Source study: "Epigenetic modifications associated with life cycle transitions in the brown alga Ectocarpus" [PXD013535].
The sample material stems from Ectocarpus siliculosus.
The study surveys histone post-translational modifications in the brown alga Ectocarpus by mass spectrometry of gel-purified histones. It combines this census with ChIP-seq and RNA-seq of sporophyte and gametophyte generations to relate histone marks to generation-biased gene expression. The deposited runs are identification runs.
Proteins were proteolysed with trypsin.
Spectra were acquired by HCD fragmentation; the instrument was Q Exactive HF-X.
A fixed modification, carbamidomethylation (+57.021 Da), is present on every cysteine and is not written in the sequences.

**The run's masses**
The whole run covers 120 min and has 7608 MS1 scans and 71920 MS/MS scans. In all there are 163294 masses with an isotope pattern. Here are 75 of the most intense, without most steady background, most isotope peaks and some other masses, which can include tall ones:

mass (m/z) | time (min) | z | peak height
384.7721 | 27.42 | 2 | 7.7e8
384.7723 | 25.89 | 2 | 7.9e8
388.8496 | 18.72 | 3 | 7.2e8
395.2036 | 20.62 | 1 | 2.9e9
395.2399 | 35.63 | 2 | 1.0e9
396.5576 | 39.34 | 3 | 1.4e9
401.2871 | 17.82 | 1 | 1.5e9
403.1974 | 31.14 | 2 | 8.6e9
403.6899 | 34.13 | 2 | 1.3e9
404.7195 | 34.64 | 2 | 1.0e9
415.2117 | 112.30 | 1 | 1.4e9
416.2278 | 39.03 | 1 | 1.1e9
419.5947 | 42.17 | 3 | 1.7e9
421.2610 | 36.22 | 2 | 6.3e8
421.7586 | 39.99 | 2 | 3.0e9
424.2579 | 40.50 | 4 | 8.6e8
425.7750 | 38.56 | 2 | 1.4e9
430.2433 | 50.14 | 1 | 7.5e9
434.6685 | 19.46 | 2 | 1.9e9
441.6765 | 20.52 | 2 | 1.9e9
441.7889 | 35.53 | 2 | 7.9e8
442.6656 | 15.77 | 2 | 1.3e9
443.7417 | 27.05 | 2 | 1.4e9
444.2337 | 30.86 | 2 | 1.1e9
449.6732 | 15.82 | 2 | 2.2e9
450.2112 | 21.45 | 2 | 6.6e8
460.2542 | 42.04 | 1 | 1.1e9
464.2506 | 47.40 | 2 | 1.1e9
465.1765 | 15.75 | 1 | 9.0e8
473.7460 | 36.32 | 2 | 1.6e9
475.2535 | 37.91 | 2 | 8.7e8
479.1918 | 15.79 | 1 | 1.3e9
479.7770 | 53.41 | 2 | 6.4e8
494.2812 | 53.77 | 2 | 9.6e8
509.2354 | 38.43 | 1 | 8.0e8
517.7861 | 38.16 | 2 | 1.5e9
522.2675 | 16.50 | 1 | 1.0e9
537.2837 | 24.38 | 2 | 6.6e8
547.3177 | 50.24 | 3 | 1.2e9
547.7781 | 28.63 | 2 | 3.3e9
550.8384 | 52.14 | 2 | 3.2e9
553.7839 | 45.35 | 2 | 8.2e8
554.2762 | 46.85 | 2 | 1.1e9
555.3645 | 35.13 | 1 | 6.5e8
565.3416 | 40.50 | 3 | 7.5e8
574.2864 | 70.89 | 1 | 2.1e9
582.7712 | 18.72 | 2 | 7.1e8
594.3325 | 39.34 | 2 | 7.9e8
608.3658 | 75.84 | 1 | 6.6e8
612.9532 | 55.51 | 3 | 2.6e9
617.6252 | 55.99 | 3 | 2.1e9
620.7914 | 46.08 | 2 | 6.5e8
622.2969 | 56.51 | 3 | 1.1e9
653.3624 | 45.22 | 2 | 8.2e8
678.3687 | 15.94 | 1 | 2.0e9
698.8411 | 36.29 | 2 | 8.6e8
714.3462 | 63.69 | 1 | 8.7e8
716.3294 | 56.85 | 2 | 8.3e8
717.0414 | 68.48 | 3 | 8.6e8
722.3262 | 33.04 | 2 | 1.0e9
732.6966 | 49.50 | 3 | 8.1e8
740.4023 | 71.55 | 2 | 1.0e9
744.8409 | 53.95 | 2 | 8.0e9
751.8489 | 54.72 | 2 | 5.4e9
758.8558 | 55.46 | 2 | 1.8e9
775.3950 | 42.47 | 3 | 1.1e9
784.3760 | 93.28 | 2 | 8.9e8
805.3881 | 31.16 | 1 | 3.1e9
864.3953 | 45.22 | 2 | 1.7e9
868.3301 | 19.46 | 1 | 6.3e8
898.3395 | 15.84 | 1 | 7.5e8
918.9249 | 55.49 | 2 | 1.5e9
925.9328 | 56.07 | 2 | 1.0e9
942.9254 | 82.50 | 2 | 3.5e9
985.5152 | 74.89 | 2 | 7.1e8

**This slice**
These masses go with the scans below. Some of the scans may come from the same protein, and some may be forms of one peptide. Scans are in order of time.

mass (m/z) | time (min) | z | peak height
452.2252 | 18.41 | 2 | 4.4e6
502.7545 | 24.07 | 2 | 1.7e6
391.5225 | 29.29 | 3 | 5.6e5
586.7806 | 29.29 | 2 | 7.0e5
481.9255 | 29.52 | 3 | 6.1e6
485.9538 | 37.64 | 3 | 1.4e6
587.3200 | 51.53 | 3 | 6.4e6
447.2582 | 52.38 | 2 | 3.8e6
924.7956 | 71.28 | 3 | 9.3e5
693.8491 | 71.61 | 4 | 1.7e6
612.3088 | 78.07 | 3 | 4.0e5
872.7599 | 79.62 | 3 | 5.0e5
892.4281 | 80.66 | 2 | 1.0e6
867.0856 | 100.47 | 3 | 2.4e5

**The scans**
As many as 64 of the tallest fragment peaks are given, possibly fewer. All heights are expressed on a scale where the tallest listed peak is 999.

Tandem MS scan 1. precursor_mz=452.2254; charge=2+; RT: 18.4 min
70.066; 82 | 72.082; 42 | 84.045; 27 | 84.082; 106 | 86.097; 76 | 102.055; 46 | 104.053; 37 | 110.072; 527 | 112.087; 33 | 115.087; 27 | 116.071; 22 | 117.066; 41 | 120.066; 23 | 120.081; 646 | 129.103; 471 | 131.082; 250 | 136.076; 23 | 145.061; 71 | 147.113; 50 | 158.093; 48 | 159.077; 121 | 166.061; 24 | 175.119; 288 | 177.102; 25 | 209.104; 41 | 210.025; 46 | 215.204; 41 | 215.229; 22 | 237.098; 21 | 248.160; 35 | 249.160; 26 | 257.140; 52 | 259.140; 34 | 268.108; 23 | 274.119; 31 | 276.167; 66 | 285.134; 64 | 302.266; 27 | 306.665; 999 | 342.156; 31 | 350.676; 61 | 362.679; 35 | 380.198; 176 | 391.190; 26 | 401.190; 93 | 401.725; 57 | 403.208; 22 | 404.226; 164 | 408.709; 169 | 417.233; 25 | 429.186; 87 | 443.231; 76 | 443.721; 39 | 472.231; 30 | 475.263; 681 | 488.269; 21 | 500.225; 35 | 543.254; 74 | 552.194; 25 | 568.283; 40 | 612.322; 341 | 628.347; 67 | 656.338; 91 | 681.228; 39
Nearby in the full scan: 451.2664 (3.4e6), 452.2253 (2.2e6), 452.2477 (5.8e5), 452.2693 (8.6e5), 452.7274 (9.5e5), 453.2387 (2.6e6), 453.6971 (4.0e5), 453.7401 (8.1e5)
Peak labels:
imm. Q-NH3: 84.045
imm. H: 110.072
imm. R-NH3: 112.087
a2: 117.066
imm. F: 120.081
b2: 145.061
y1-NH3: 158.093
y1: 175.119
int HA: 209.104
int FH-CO: 257.140
y2-NH3: 259.140
b3-H2O: 274.119
y2: 276.167
int FH: 285.134
y5^2: 306.665
int GFH: 342.156
y6^2: 380.198
y3: 404.226
y7^2: 408.709
b4: 429.186
a5: 472.231
y4: 475.263
b5: 500.225
y5: 612.322
Match: SGFHAQTR
Probability correct: 0.99
From: Eukaryotic initiation factor 2 beta subunit (EIF2beta, D7G233)

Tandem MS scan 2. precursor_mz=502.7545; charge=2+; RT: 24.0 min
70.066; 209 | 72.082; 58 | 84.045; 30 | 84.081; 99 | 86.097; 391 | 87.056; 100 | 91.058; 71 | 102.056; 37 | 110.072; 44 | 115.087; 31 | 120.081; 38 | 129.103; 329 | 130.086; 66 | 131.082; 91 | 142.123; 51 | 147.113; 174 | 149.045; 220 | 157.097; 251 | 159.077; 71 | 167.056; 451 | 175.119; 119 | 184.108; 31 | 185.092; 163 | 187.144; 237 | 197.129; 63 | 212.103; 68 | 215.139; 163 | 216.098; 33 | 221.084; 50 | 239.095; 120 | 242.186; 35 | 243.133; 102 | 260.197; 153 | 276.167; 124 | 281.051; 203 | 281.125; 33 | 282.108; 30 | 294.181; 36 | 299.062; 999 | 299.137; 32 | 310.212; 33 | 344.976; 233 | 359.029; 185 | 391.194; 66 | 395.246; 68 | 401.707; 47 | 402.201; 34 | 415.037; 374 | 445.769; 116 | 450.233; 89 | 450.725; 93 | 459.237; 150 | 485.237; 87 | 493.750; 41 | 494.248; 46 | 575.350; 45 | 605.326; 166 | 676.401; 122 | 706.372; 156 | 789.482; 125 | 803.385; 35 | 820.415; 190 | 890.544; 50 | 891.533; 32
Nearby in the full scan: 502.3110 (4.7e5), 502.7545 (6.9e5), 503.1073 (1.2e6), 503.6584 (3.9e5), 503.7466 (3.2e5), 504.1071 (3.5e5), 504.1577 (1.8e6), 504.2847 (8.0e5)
Peak labels:
imm. P: 70.066
imm. L/I: 86.097
imm. N: 87.056
a2: 157.097
b2: 185.092
b3-H2O: 281.125
b3-NH3: 282.108
b3: 299.137
y3: 391.194
y7-H2O^2: 401.707
y7-NH3^2: 402.201
y8-H2O^2: 450.233
y8-NH3^2: 450.725
y8^2: 459.237
precursor-H2O^2: 493.750
precursor-NH3^2: 494.248
y5: 605.326
y6: 706.372
y7-NH3: 803.385
y7: 820.415
Match: SPNTTLTRD
Probability correct: 0.99
From: Eukaryotic initiation factor 2 beta subunit (EIF2beta, D7G233)

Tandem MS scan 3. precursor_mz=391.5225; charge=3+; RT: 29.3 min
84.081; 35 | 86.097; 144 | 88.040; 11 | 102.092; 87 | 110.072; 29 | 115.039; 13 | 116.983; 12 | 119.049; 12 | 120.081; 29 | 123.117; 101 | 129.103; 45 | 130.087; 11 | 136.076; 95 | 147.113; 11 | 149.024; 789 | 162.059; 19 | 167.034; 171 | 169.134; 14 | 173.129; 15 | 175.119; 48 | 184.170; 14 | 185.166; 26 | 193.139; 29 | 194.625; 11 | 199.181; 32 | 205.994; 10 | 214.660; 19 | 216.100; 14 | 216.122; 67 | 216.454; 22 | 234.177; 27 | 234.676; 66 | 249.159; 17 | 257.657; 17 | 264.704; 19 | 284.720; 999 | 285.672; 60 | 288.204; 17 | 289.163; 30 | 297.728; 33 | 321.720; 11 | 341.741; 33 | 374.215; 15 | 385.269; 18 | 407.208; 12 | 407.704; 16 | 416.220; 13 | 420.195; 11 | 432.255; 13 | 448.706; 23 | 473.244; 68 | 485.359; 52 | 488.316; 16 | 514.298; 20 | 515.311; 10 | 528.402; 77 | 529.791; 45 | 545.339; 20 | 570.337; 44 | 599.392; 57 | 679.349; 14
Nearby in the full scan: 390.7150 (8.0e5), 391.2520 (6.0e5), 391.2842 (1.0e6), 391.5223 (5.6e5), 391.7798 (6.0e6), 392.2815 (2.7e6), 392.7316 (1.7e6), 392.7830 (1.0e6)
Peak labels:
imm. K-NH3: 84.081
imm. L/I: 86.097
imm. D: 88.040
imm. F: 120.081
imm. Y: 136.076
y1: 175.119
a2: 249.159
y2: 289.163
y6^2: 420.195
y7^2: 448.706
y5: 679.349
Match: YLGCFKDNR
Probability correct: 0.90
From: WSC domain-containing protein (Esi_0012_0076, D8LDH3)

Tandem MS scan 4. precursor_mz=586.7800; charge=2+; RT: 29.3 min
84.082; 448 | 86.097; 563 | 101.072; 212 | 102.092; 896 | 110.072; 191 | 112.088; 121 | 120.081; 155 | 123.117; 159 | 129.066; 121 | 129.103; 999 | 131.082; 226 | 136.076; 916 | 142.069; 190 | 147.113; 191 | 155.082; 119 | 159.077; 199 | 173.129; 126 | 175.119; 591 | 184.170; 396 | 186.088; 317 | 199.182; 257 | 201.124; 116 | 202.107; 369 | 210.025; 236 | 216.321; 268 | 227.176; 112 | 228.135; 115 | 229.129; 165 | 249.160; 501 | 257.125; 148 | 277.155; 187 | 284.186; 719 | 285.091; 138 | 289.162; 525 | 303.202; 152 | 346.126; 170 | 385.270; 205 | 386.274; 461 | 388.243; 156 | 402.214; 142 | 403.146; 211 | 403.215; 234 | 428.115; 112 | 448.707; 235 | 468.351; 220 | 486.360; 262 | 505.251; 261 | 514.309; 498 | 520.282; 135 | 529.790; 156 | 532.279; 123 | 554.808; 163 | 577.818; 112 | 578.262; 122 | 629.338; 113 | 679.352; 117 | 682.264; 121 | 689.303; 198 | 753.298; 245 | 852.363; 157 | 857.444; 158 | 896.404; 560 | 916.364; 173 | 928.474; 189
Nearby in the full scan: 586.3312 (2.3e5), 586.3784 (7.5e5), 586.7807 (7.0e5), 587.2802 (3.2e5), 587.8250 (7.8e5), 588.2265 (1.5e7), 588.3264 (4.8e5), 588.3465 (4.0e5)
The same neutral mass as scan 3, in a different charge state and at about the same time. The peaks in common include that scan's y1, y2, y5 and y7^2.
Peak labels:
imm. K-NH3: 84.082
imm. L/I: 86.097
imm. R-NH3: 112.088
imm. F: 120.081
imm. Y: 136.076
y1: 175.119
a2: 249.160
b2: 277.155
y2: 289.162
y7^2: 448.707
y8^2: 505.251
precursor-NH3^2: 578.262
y5: 679.352
y7: 896.404
Match: YLGCFKDNR
Probability correct: 0.99
From: WSC domain-containing protein (Esi_0012_0076, D8LDH3)

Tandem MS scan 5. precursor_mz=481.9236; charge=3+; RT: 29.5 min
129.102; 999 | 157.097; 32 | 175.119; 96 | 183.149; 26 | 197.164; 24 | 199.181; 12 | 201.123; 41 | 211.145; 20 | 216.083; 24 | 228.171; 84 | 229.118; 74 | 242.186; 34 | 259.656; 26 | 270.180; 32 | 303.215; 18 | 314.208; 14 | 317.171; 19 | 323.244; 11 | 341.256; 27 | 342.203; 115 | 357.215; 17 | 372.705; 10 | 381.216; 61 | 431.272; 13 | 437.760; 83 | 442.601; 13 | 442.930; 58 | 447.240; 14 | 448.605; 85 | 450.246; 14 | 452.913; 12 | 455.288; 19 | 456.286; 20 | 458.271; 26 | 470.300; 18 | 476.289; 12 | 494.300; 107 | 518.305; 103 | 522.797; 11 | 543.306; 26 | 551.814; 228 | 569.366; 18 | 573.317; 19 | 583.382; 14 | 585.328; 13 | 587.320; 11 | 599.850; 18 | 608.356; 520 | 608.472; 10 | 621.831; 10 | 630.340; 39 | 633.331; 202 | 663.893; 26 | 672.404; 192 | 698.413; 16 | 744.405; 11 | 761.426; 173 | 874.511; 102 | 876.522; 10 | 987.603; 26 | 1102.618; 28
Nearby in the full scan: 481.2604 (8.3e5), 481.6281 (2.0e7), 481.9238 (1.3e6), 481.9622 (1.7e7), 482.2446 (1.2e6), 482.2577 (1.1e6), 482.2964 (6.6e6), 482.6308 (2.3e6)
Peak labels:
a2: 157.097
y1: 175.119
y12^3: 452.913
y4: 458.271
y9^2: 522.797
y10^2: 573.317
y11-NH3^2: 621.831
y11^2: 630.340
Match: SPNTTLTRDPVSR
Probability correct: 0.90
From: Eukaryotic initiation factor 2 beta subunit (EIF2beta, D7G233)
Apparently also in the isolation window: VKIDILKDSQKR, 3+, precursor 481.63. Ions: b2 228.171, y2 303.215, b3 341.256, y3 431.272, y4 518.305, b5 569.366, y5 633.331, y6 761.426, y7 874.511, y9 1102.618

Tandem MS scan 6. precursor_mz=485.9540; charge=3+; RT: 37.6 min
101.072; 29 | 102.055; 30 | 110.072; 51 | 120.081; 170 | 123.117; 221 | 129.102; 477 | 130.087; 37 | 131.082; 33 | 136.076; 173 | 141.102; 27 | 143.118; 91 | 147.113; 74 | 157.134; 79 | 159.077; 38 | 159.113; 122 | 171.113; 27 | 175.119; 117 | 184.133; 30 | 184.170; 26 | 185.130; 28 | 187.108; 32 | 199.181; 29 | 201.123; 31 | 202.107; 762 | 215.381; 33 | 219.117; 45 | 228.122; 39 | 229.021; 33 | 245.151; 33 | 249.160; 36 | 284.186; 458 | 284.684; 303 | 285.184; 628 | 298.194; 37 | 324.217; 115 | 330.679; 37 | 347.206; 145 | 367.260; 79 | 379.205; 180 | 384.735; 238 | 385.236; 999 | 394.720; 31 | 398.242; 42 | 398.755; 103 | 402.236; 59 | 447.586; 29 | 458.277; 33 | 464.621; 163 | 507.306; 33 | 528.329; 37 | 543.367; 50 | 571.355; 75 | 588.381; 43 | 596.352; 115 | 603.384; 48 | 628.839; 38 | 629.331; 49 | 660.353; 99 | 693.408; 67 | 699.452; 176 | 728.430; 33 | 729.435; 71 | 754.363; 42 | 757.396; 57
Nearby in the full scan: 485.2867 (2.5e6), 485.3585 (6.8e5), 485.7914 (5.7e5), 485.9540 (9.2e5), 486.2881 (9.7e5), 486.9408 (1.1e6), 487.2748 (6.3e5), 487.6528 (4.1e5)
Peak labels:
imm. Q: 101.072
y1: 175.119
y5^2: 330.679
y6-CH4SO^2: 347.206
y6^2: 379.205
b7^2: 398.755
b4: 458.277
precursor-CH4SO^3: 464.621
b5: 571.355
y5-CH4SO: 596.352
y5: 660.353
y6-CH4SO: 693.408
b6: 699.452
precursor^2: 728.430
y6: 757.396
Match: SRITLKPPQLM(ox)R
Probability correct: 0.90
From: Eukaryotic initiation factor 2 beta subunit (EIF2beta, D7G233)

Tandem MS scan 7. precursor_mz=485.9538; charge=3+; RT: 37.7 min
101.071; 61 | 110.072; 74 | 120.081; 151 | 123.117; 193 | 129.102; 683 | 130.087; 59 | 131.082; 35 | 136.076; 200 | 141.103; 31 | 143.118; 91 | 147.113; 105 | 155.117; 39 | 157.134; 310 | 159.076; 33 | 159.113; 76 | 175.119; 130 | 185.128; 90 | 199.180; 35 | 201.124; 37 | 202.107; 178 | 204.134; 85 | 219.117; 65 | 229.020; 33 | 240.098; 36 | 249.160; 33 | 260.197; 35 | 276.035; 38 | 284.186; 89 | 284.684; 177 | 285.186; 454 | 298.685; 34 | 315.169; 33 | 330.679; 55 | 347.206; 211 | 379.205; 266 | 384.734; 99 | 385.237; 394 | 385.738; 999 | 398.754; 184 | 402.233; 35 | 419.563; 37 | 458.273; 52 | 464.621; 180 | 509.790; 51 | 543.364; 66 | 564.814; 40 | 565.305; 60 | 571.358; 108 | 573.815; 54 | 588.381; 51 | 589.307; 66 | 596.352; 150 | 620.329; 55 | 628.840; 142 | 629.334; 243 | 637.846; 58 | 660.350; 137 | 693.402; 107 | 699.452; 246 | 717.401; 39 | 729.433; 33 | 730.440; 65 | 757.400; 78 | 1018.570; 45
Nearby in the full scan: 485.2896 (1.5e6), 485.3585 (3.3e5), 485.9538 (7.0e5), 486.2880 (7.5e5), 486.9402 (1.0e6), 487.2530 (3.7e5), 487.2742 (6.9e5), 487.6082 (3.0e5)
Same precursor as scan 6 and at about the same time. Shared peaks include that scan's b5, b6, b7^2, y1, y5, y5^2, y6 and y6^2.
Peak labels:
imm. Q: 101.071
y1: 175.119
y5^2: 330.679
y6-CH4SO^2: 347.206
y6^2: 379.205
b7^2: 398.754
b4: 458.273
precursor-CH4SO^3: 464.621
a5: 543.364
b5: 571.358
y5-CH4SO: 596.352
y5: 660.350
y6-CH4SO: 693.402
b6: 699.452
y6: 757.400
Match: SRITLKPPQLM(ox)R
Probability correct: 0.90
From: Eukaryotic initiation factor 2 beta subunit (EIF2beta, D7G233)

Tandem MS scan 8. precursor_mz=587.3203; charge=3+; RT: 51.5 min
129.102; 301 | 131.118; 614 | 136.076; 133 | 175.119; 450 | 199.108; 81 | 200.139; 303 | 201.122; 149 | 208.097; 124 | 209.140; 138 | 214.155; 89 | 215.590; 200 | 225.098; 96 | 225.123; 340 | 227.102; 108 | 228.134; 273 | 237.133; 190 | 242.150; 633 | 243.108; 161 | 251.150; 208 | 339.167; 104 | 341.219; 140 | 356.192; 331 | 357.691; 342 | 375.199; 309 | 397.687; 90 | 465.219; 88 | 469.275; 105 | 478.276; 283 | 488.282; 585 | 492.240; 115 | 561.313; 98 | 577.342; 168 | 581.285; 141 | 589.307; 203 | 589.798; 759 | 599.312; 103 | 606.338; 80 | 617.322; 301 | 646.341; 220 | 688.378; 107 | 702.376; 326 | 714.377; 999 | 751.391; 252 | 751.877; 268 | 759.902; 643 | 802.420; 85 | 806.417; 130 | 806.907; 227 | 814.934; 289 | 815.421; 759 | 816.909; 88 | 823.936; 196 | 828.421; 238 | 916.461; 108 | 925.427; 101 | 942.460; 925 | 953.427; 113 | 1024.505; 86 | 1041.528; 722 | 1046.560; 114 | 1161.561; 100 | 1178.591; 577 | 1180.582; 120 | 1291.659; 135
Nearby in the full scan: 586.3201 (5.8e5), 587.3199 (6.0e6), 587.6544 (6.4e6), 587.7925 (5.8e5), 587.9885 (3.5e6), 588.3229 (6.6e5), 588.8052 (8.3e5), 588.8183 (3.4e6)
Peak labels:
y1: 175.119
int PE-CO: 199.108
int NL-CO: 200.139
int HV-CO: 209.140
a2: 214.155
b2-NH3: 225.123
int PE: 227.102
int NL: 228.134
int HV: 237.133
b2: 242.150
int QN: 243.108
int LH: 251.150
b3-NH3: 339.167
int NLL: 341.219
b3: 356.192
y6^2: 357.691
y3: 375.199
int HVNN: 465.219
b4: 469.275
int NLLH: 478.276
y4: 488.282
y10-NH3^2: 581.285
y10^2: 589.798
y5-H2O: 599.312
y5: 617.322
y11^2: 646.341
y6: 714.377
y13-NH3^2: 751.391
y13^2: 759.902
y14-H2O^2: 814.934
y14-NH3^2: 815.421
y14^2: 823.936
y7: 828.421
y8-NH3: 925.427
y8: 942.460
y9-NH3: 1024.505
y9: 1041.528
y10-NH3: 1161.561
y10: 1178.591
y11: 1291.659
Match: IQNLLHVNNPELAER
Probability correct: 0.99
From: Eukaryotic initiation factor 2 beta subunit (EIF2beta, D7G233)

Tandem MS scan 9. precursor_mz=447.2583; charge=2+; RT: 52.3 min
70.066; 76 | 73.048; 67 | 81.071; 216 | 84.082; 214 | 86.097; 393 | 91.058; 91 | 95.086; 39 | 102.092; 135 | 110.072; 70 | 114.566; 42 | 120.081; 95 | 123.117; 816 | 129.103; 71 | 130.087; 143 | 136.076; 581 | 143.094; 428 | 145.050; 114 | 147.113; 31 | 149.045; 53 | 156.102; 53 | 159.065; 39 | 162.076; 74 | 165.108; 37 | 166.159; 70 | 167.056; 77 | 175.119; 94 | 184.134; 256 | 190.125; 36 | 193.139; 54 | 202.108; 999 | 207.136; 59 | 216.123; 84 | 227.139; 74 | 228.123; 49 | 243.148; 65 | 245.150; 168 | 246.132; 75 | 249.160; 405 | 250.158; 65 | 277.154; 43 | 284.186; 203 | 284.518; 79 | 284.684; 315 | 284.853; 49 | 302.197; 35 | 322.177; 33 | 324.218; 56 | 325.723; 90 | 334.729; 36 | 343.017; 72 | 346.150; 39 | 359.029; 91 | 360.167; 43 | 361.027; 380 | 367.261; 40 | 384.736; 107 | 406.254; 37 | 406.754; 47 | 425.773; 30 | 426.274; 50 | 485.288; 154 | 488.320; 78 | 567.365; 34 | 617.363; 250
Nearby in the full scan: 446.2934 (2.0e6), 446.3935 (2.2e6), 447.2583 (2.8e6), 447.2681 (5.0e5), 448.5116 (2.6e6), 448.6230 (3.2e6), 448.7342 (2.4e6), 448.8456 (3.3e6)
Peak labels:
imm. L/I: 86.097
imm. Y: 136.076
y1: 175.119
a2: 249.160
b2: 277.154
y4: 488.320
y5: 617.363
Match: YIESLLR
Probability correct: 0.85
From: Eukaryotic initiation factor 2 beta subunit (EIF2beta, D7G233)

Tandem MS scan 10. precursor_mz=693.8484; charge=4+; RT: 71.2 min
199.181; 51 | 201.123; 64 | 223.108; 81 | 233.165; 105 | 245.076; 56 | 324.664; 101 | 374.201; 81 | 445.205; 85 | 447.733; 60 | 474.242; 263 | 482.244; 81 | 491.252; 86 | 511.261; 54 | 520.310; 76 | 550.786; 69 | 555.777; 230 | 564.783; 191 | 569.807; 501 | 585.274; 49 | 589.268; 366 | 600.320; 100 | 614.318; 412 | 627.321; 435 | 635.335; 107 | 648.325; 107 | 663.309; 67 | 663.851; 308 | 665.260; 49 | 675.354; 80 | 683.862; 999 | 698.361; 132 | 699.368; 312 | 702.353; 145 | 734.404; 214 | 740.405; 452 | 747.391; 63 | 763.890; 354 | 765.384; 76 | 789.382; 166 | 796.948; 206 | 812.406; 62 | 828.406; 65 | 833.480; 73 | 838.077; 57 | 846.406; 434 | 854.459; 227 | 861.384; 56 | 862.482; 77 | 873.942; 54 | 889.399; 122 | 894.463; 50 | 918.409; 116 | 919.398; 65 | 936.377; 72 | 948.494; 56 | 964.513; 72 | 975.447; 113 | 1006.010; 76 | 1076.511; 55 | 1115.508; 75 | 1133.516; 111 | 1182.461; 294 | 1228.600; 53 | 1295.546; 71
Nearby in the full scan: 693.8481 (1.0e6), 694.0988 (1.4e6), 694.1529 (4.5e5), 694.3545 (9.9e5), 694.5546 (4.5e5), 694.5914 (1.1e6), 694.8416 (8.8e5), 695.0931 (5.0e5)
Peak labels:
int SI: 201.123
b5^2: 324.664
b6^2: 374.201
b7^2: 447.733
y4: 474.242
b8-H2O^2: 482.244
b8^2: 491.252
b4: 511.261
b9-H2O^2: 555.777
b9^2: 564.783
y5: 589.268
b10^2: 614.318
b5: 648.325
b11^2: 663.851
b12^2: 699.368
y6: 702.353
b6: 747.391
b13^2: 763.890
y7: 789.382
y8-H2O: 828.406
y8: 846.406
b7: 894.463
y9: 975.447
y11-H2O: 1115.508
y11: 1133.516
y12-H2O: 1228.600
Match: RQPEHVFSFVVAELGTEGSIDGNQR
Probability correct: 0.99
From: Eukaryotic initiation factor 2 beta subunit (EIF2beta, D7G233)
Apparently also in the isolation window: VINDNFGIKEALMTTVHAM(ox)TATQMVVDGTSKK, 5+, precursor 694.15. Ions: y5 520.310, y6 635.335, y7 734.404, y9 964.513

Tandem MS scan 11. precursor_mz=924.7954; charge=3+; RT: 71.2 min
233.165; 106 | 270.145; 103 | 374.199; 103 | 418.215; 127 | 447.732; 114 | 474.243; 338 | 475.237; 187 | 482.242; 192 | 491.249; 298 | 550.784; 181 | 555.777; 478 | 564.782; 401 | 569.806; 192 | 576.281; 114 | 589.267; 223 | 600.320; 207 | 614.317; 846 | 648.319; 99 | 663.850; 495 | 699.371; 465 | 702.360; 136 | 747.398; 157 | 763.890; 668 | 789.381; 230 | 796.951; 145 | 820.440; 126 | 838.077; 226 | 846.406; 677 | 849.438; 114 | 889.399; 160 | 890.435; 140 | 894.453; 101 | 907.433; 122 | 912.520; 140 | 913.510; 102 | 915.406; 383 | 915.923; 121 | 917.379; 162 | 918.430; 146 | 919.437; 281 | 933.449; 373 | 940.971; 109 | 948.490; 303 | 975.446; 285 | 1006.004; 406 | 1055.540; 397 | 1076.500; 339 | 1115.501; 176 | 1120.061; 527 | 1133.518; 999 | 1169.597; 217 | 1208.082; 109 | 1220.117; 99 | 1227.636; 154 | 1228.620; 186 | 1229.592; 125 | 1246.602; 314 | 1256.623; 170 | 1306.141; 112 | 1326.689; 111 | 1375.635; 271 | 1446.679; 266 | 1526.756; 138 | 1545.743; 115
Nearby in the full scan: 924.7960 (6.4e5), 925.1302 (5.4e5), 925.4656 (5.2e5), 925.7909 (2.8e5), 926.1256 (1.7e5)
The same neutral mass as scan 10, in a different charge state and at about the same time. Shared peaks include that scan's b13^2, y4, y5, y6, y7, y8, y9 and y11.
Peak labels:
b6^2: 374.199
b7^2: 447.732
y4: 474.243
b8-H2O^2: 482.242
b8^2: 491.249
b9-H2O^2: 555.777
b9^2: 564.782
y5: 589.267
b10^2: 614.317
b5: 648.319
b11^2: 663.850
b12^2: 699.371
y6: 702.360
b6: 747.398
b13^2: 763.890
y7: 789.381
b14^2: 820.440
y8: 846.406
b7: 894.453
y9: 975.446
y10: 1076.500
y11-H2O: 1115.501
y11: 1133.518
b10: 1227.636
y12-NH3: 1229.592
y12: 1246.602
b11: 1326.689
y13: 1375.635
y14: 1446.679
b13: 1526.756
y15: 1545.743
Match: RQPEHVFSFVVAELGTEGSIDGNQR
Probability correct: 0.99
From: Eukaryotic initiation factor 2 beta subunit (EIF2beta, D7G233)

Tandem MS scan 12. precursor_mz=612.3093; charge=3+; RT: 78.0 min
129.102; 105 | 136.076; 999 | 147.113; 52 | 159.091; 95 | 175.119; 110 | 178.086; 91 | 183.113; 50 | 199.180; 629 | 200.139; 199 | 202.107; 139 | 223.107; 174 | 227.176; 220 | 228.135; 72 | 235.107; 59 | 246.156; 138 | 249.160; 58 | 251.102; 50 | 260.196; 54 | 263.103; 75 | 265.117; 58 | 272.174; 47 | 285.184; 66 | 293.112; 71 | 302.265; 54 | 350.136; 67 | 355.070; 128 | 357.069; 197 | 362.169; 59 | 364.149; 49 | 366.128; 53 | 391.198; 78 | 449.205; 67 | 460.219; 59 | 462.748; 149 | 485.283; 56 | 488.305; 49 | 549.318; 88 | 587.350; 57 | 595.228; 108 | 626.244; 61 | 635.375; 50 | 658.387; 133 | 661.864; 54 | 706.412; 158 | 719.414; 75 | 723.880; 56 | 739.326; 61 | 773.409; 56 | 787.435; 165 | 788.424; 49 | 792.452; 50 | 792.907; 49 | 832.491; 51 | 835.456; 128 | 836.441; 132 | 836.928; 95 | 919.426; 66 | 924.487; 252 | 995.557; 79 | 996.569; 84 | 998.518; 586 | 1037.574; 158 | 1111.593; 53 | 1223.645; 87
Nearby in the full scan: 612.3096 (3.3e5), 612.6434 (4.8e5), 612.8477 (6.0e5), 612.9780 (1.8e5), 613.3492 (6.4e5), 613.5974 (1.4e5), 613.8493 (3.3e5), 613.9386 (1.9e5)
Peak labels:
imm. Y: 136.076
imm. W: 159.091
y1: 175.119
a2: 223.107
y2: 246.156
b2: 251.102
int SDF: 350.136
int DFV: 362.169
b3: 366.128
int SDFV: 449.205
y8^2: 462.748
y5: 587.350
y6: 658.387
y11^2: 661.864
y7: 787.435
y13^2: 792.907
y8: 924.487
y9: 1037.574
y10: 1223.645
Match: YSDFVWLHEALVEAR
Probability correct: 0.99
From: Myosin-like protein (Esi_0071_0061, D7G635)
Apparently also in the isolation window: IIYEAFDIIK, 2+, precursor 612.85. Ions: y1 147.113, b2 227.176, y2 260.196, y4 488.305, y5 635.375, y6 706.412, y7 835.456, y8 998.518

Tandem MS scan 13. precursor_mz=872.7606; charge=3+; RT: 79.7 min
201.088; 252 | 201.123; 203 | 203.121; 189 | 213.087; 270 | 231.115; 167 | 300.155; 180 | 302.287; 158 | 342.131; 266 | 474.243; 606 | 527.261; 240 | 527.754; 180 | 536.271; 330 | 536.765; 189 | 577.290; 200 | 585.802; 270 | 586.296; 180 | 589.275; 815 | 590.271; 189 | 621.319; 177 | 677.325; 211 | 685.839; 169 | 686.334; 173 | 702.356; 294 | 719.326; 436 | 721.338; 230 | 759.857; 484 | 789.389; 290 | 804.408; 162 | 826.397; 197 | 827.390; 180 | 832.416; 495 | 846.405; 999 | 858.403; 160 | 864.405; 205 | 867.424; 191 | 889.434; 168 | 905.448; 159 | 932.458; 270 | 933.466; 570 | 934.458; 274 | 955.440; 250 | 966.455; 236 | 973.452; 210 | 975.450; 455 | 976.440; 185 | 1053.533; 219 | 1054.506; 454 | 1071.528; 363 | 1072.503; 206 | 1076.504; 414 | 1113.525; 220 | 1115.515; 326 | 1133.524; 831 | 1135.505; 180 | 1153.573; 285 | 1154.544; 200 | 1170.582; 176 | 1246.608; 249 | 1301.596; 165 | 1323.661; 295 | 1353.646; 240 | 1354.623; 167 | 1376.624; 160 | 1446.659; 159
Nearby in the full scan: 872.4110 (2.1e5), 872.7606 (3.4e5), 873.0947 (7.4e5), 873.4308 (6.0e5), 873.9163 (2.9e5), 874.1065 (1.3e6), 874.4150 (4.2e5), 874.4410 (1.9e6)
Relative to scan 11, this peptide measures about 156.10 Da lighter. The peaks in common include scan 11's y5, y6, y7, y8, y9, y10, y11 and y12. Moved by the same mass, divided by the ion's charge: that scan's b10 to 1071.528 (b9 here), b10^2 to 536.271 (b9^2 here), b11 to 1170.582 (b10 here), b11^2 to 585.802 (b10^2 here), b12^2 to 621.319 (b11^2 here).
Peak labels:
int AE: 201.088
int SI: 201.123
int VAE: 300.155
y4: 474.243
b9-H2O^2: 527.261
b9-NH3^2: 527.754
b9^2: 536.271
b10-NH3^2: 577.290
b10^2: 585.802
y5: 589.275
b11^2: 621.319
b12-NH3^2: 677.325
b12^2: 685.839
b12^2 13C: 686.334
y6: 702.356
b6-NH3: 721.338
y7: 789.389
y8: 846.405
b17-H2O^2: 905.448
b8-NH3: 955.440
y9: 975.450
b9-H2O: 1053.533
b9-NH3: 1054.506
b9: 1071.528
y10: 1076.504
y11-H2O: 1115.515
y11: 1133.524
b10-NH3: 1153.573
b10: 1170.582
y12: 1246.608
b12-NH3: 1353.646
Match: QPEHVFSFVVAELGTEGSIDGNQR
Probability correct: 0.99
From: Eukaryotic initiation factor 2 beta subunit (EIF2beta, D7G233)

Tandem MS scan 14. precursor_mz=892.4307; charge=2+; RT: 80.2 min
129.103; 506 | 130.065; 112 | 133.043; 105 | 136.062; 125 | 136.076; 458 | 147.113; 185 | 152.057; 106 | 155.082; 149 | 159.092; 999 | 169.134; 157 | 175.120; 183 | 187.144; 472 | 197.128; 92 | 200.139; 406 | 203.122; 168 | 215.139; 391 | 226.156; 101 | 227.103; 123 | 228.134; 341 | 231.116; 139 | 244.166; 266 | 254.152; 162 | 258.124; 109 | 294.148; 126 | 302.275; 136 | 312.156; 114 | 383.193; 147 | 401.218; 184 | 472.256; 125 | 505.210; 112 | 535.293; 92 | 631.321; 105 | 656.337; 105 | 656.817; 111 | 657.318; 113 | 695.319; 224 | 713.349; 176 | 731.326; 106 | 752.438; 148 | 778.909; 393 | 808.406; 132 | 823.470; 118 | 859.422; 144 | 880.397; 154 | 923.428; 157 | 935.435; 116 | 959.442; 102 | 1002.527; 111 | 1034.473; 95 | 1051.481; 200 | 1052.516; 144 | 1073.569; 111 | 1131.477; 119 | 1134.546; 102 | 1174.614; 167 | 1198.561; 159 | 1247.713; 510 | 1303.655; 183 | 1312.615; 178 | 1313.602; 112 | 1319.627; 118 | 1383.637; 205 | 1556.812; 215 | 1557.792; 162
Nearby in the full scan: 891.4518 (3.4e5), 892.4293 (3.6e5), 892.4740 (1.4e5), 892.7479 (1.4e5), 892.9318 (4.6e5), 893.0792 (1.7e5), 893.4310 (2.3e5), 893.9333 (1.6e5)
Peak labels:
y1-H2O: 129.103
imm. C(cam): 133.043
y1: 147.113
imm. W: 159.092
a2: 187.144
b2-H2O: 197.128
b2: 215.139
y2: 294.148
b3: 401.218
b4: 472.256
y4: 535.293
y5-CH4SO: 631.321
y5: 695.319
y6: 808.406
y7: 923.428
y8-NH3: 1034.473
y8: 1051.481
y9: 1198.561
y10: 1312.615
y11: 1383.637
Match: TLWANFQDICQLM(ox)K
Probability correct: 0.99
From: Eukaryotic initiation factor 2 beta subunit (EIF2beta, D7G233)

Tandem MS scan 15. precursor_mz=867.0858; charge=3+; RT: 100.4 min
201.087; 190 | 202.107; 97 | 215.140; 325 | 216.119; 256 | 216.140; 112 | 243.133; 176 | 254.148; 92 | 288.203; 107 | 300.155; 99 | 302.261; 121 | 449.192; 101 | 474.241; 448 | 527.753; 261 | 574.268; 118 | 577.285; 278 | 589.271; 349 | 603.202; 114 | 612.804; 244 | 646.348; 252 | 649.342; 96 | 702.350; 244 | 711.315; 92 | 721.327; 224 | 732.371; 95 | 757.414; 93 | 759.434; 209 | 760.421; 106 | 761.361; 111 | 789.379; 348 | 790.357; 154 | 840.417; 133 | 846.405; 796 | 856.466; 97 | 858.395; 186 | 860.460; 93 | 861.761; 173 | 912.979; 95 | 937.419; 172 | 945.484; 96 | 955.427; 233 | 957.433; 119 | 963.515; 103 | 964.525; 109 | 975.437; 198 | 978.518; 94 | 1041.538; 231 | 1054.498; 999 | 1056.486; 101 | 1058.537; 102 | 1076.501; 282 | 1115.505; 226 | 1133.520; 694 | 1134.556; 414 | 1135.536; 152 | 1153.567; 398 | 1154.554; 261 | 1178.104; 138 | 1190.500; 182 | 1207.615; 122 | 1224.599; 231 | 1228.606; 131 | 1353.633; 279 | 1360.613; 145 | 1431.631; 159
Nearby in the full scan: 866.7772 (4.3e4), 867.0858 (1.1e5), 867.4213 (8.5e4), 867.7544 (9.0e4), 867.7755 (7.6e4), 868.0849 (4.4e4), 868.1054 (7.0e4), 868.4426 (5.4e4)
Compared with scan 13, the neutral mass is about 17.02 Da lighter. Shared peaks include that scan's y4, y5, y6, y7, y8, y9, y10 and y11. Moved by the same mass, divided by the ion's charge: that scan's b9 to 1054.498, b9^2 to 527.753, b10 to 1153.567, b10^2 to 577.285, b11^2 to 612.804.
Peak labels:
int AE: 201.087
int EL-CO: 215.140
int EL: 243.133
int VAE: 300.155
y4: 474.241
b9^2: 527.753
b5: 574.268
b10^2: 577.285
y5: 589.271
b11^2: 612.804
y6: 702.350
b6: 721.327
y7: 789.379
b7-H2O: 790.357
y8: 846.405
b8-H2O: 937.419
b8: 955.427
y9-H2O: 957.433
y9: 975.437
b9: 1054.498
y10: 1076.501
y11-H2O: 1115.505
y11: 1133.520
b10: 1153.567
b11: 1224.599
y12-H2O: 1228.606
b12: 1353.633
Match: (pyro)-QPEHVFSFVVAELGTEGSIDGNQR
Probability correct: 0.99
From: Eukaryotic initiation factor 2 beta subunit (EIF2beta, D7G233)

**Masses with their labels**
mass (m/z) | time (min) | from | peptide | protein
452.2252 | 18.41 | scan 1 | SGFHAQTR | EIF2beta
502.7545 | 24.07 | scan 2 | SPNTTLTRD | EIF2beta
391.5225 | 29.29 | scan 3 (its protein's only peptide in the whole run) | YLGCFKDNR | WSC domain-containing protein (D8LDH3) (rests on one peptide)
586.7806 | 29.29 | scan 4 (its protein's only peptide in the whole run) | YLGCFKDNR | WSC domain-containing protein (D8LDH3) (rests on one peptide)
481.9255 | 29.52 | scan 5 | SPNTTLTRDPVSR | EIF2beta
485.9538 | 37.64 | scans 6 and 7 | SRITLKPPQLM(ox)R | EIF2beta
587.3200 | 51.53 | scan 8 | IQNLLHVNNPELAER | EIF2beta
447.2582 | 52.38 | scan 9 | YIESLLR | EIF2beta
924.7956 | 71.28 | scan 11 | RQPEHVFSFVVAELGTEGSIDGNQR | EIF2beta
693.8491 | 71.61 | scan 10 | RQPEHVFSFVVAELGTEGSIDGNQR | EIF2beta
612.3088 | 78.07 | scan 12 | YSDFVWLHEALVEAR | Myosin-like protein (D7G635)
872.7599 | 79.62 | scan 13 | QPEHVFSFVVAELGTEGSIDGNQR | EIF2beta
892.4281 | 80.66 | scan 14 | TLWANFQDICQLM(ox)K | EIF2beta
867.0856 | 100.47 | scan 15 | (pyro)-QPEHVFSFVVAELGTEGSIDGNQR | EIF2beta

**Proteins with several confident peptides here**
- Scans 1, 2, 5, 6, 7, 8, 9, 10, 11, 13, 14 and 15: 9 peptides of Eukaryotic initiation factor 2 beta subunit (EIF2beta, D7G233). These scans cover residues 81-107, 113-151, 162-168, 182-194 and 214-221 of its 232 residues.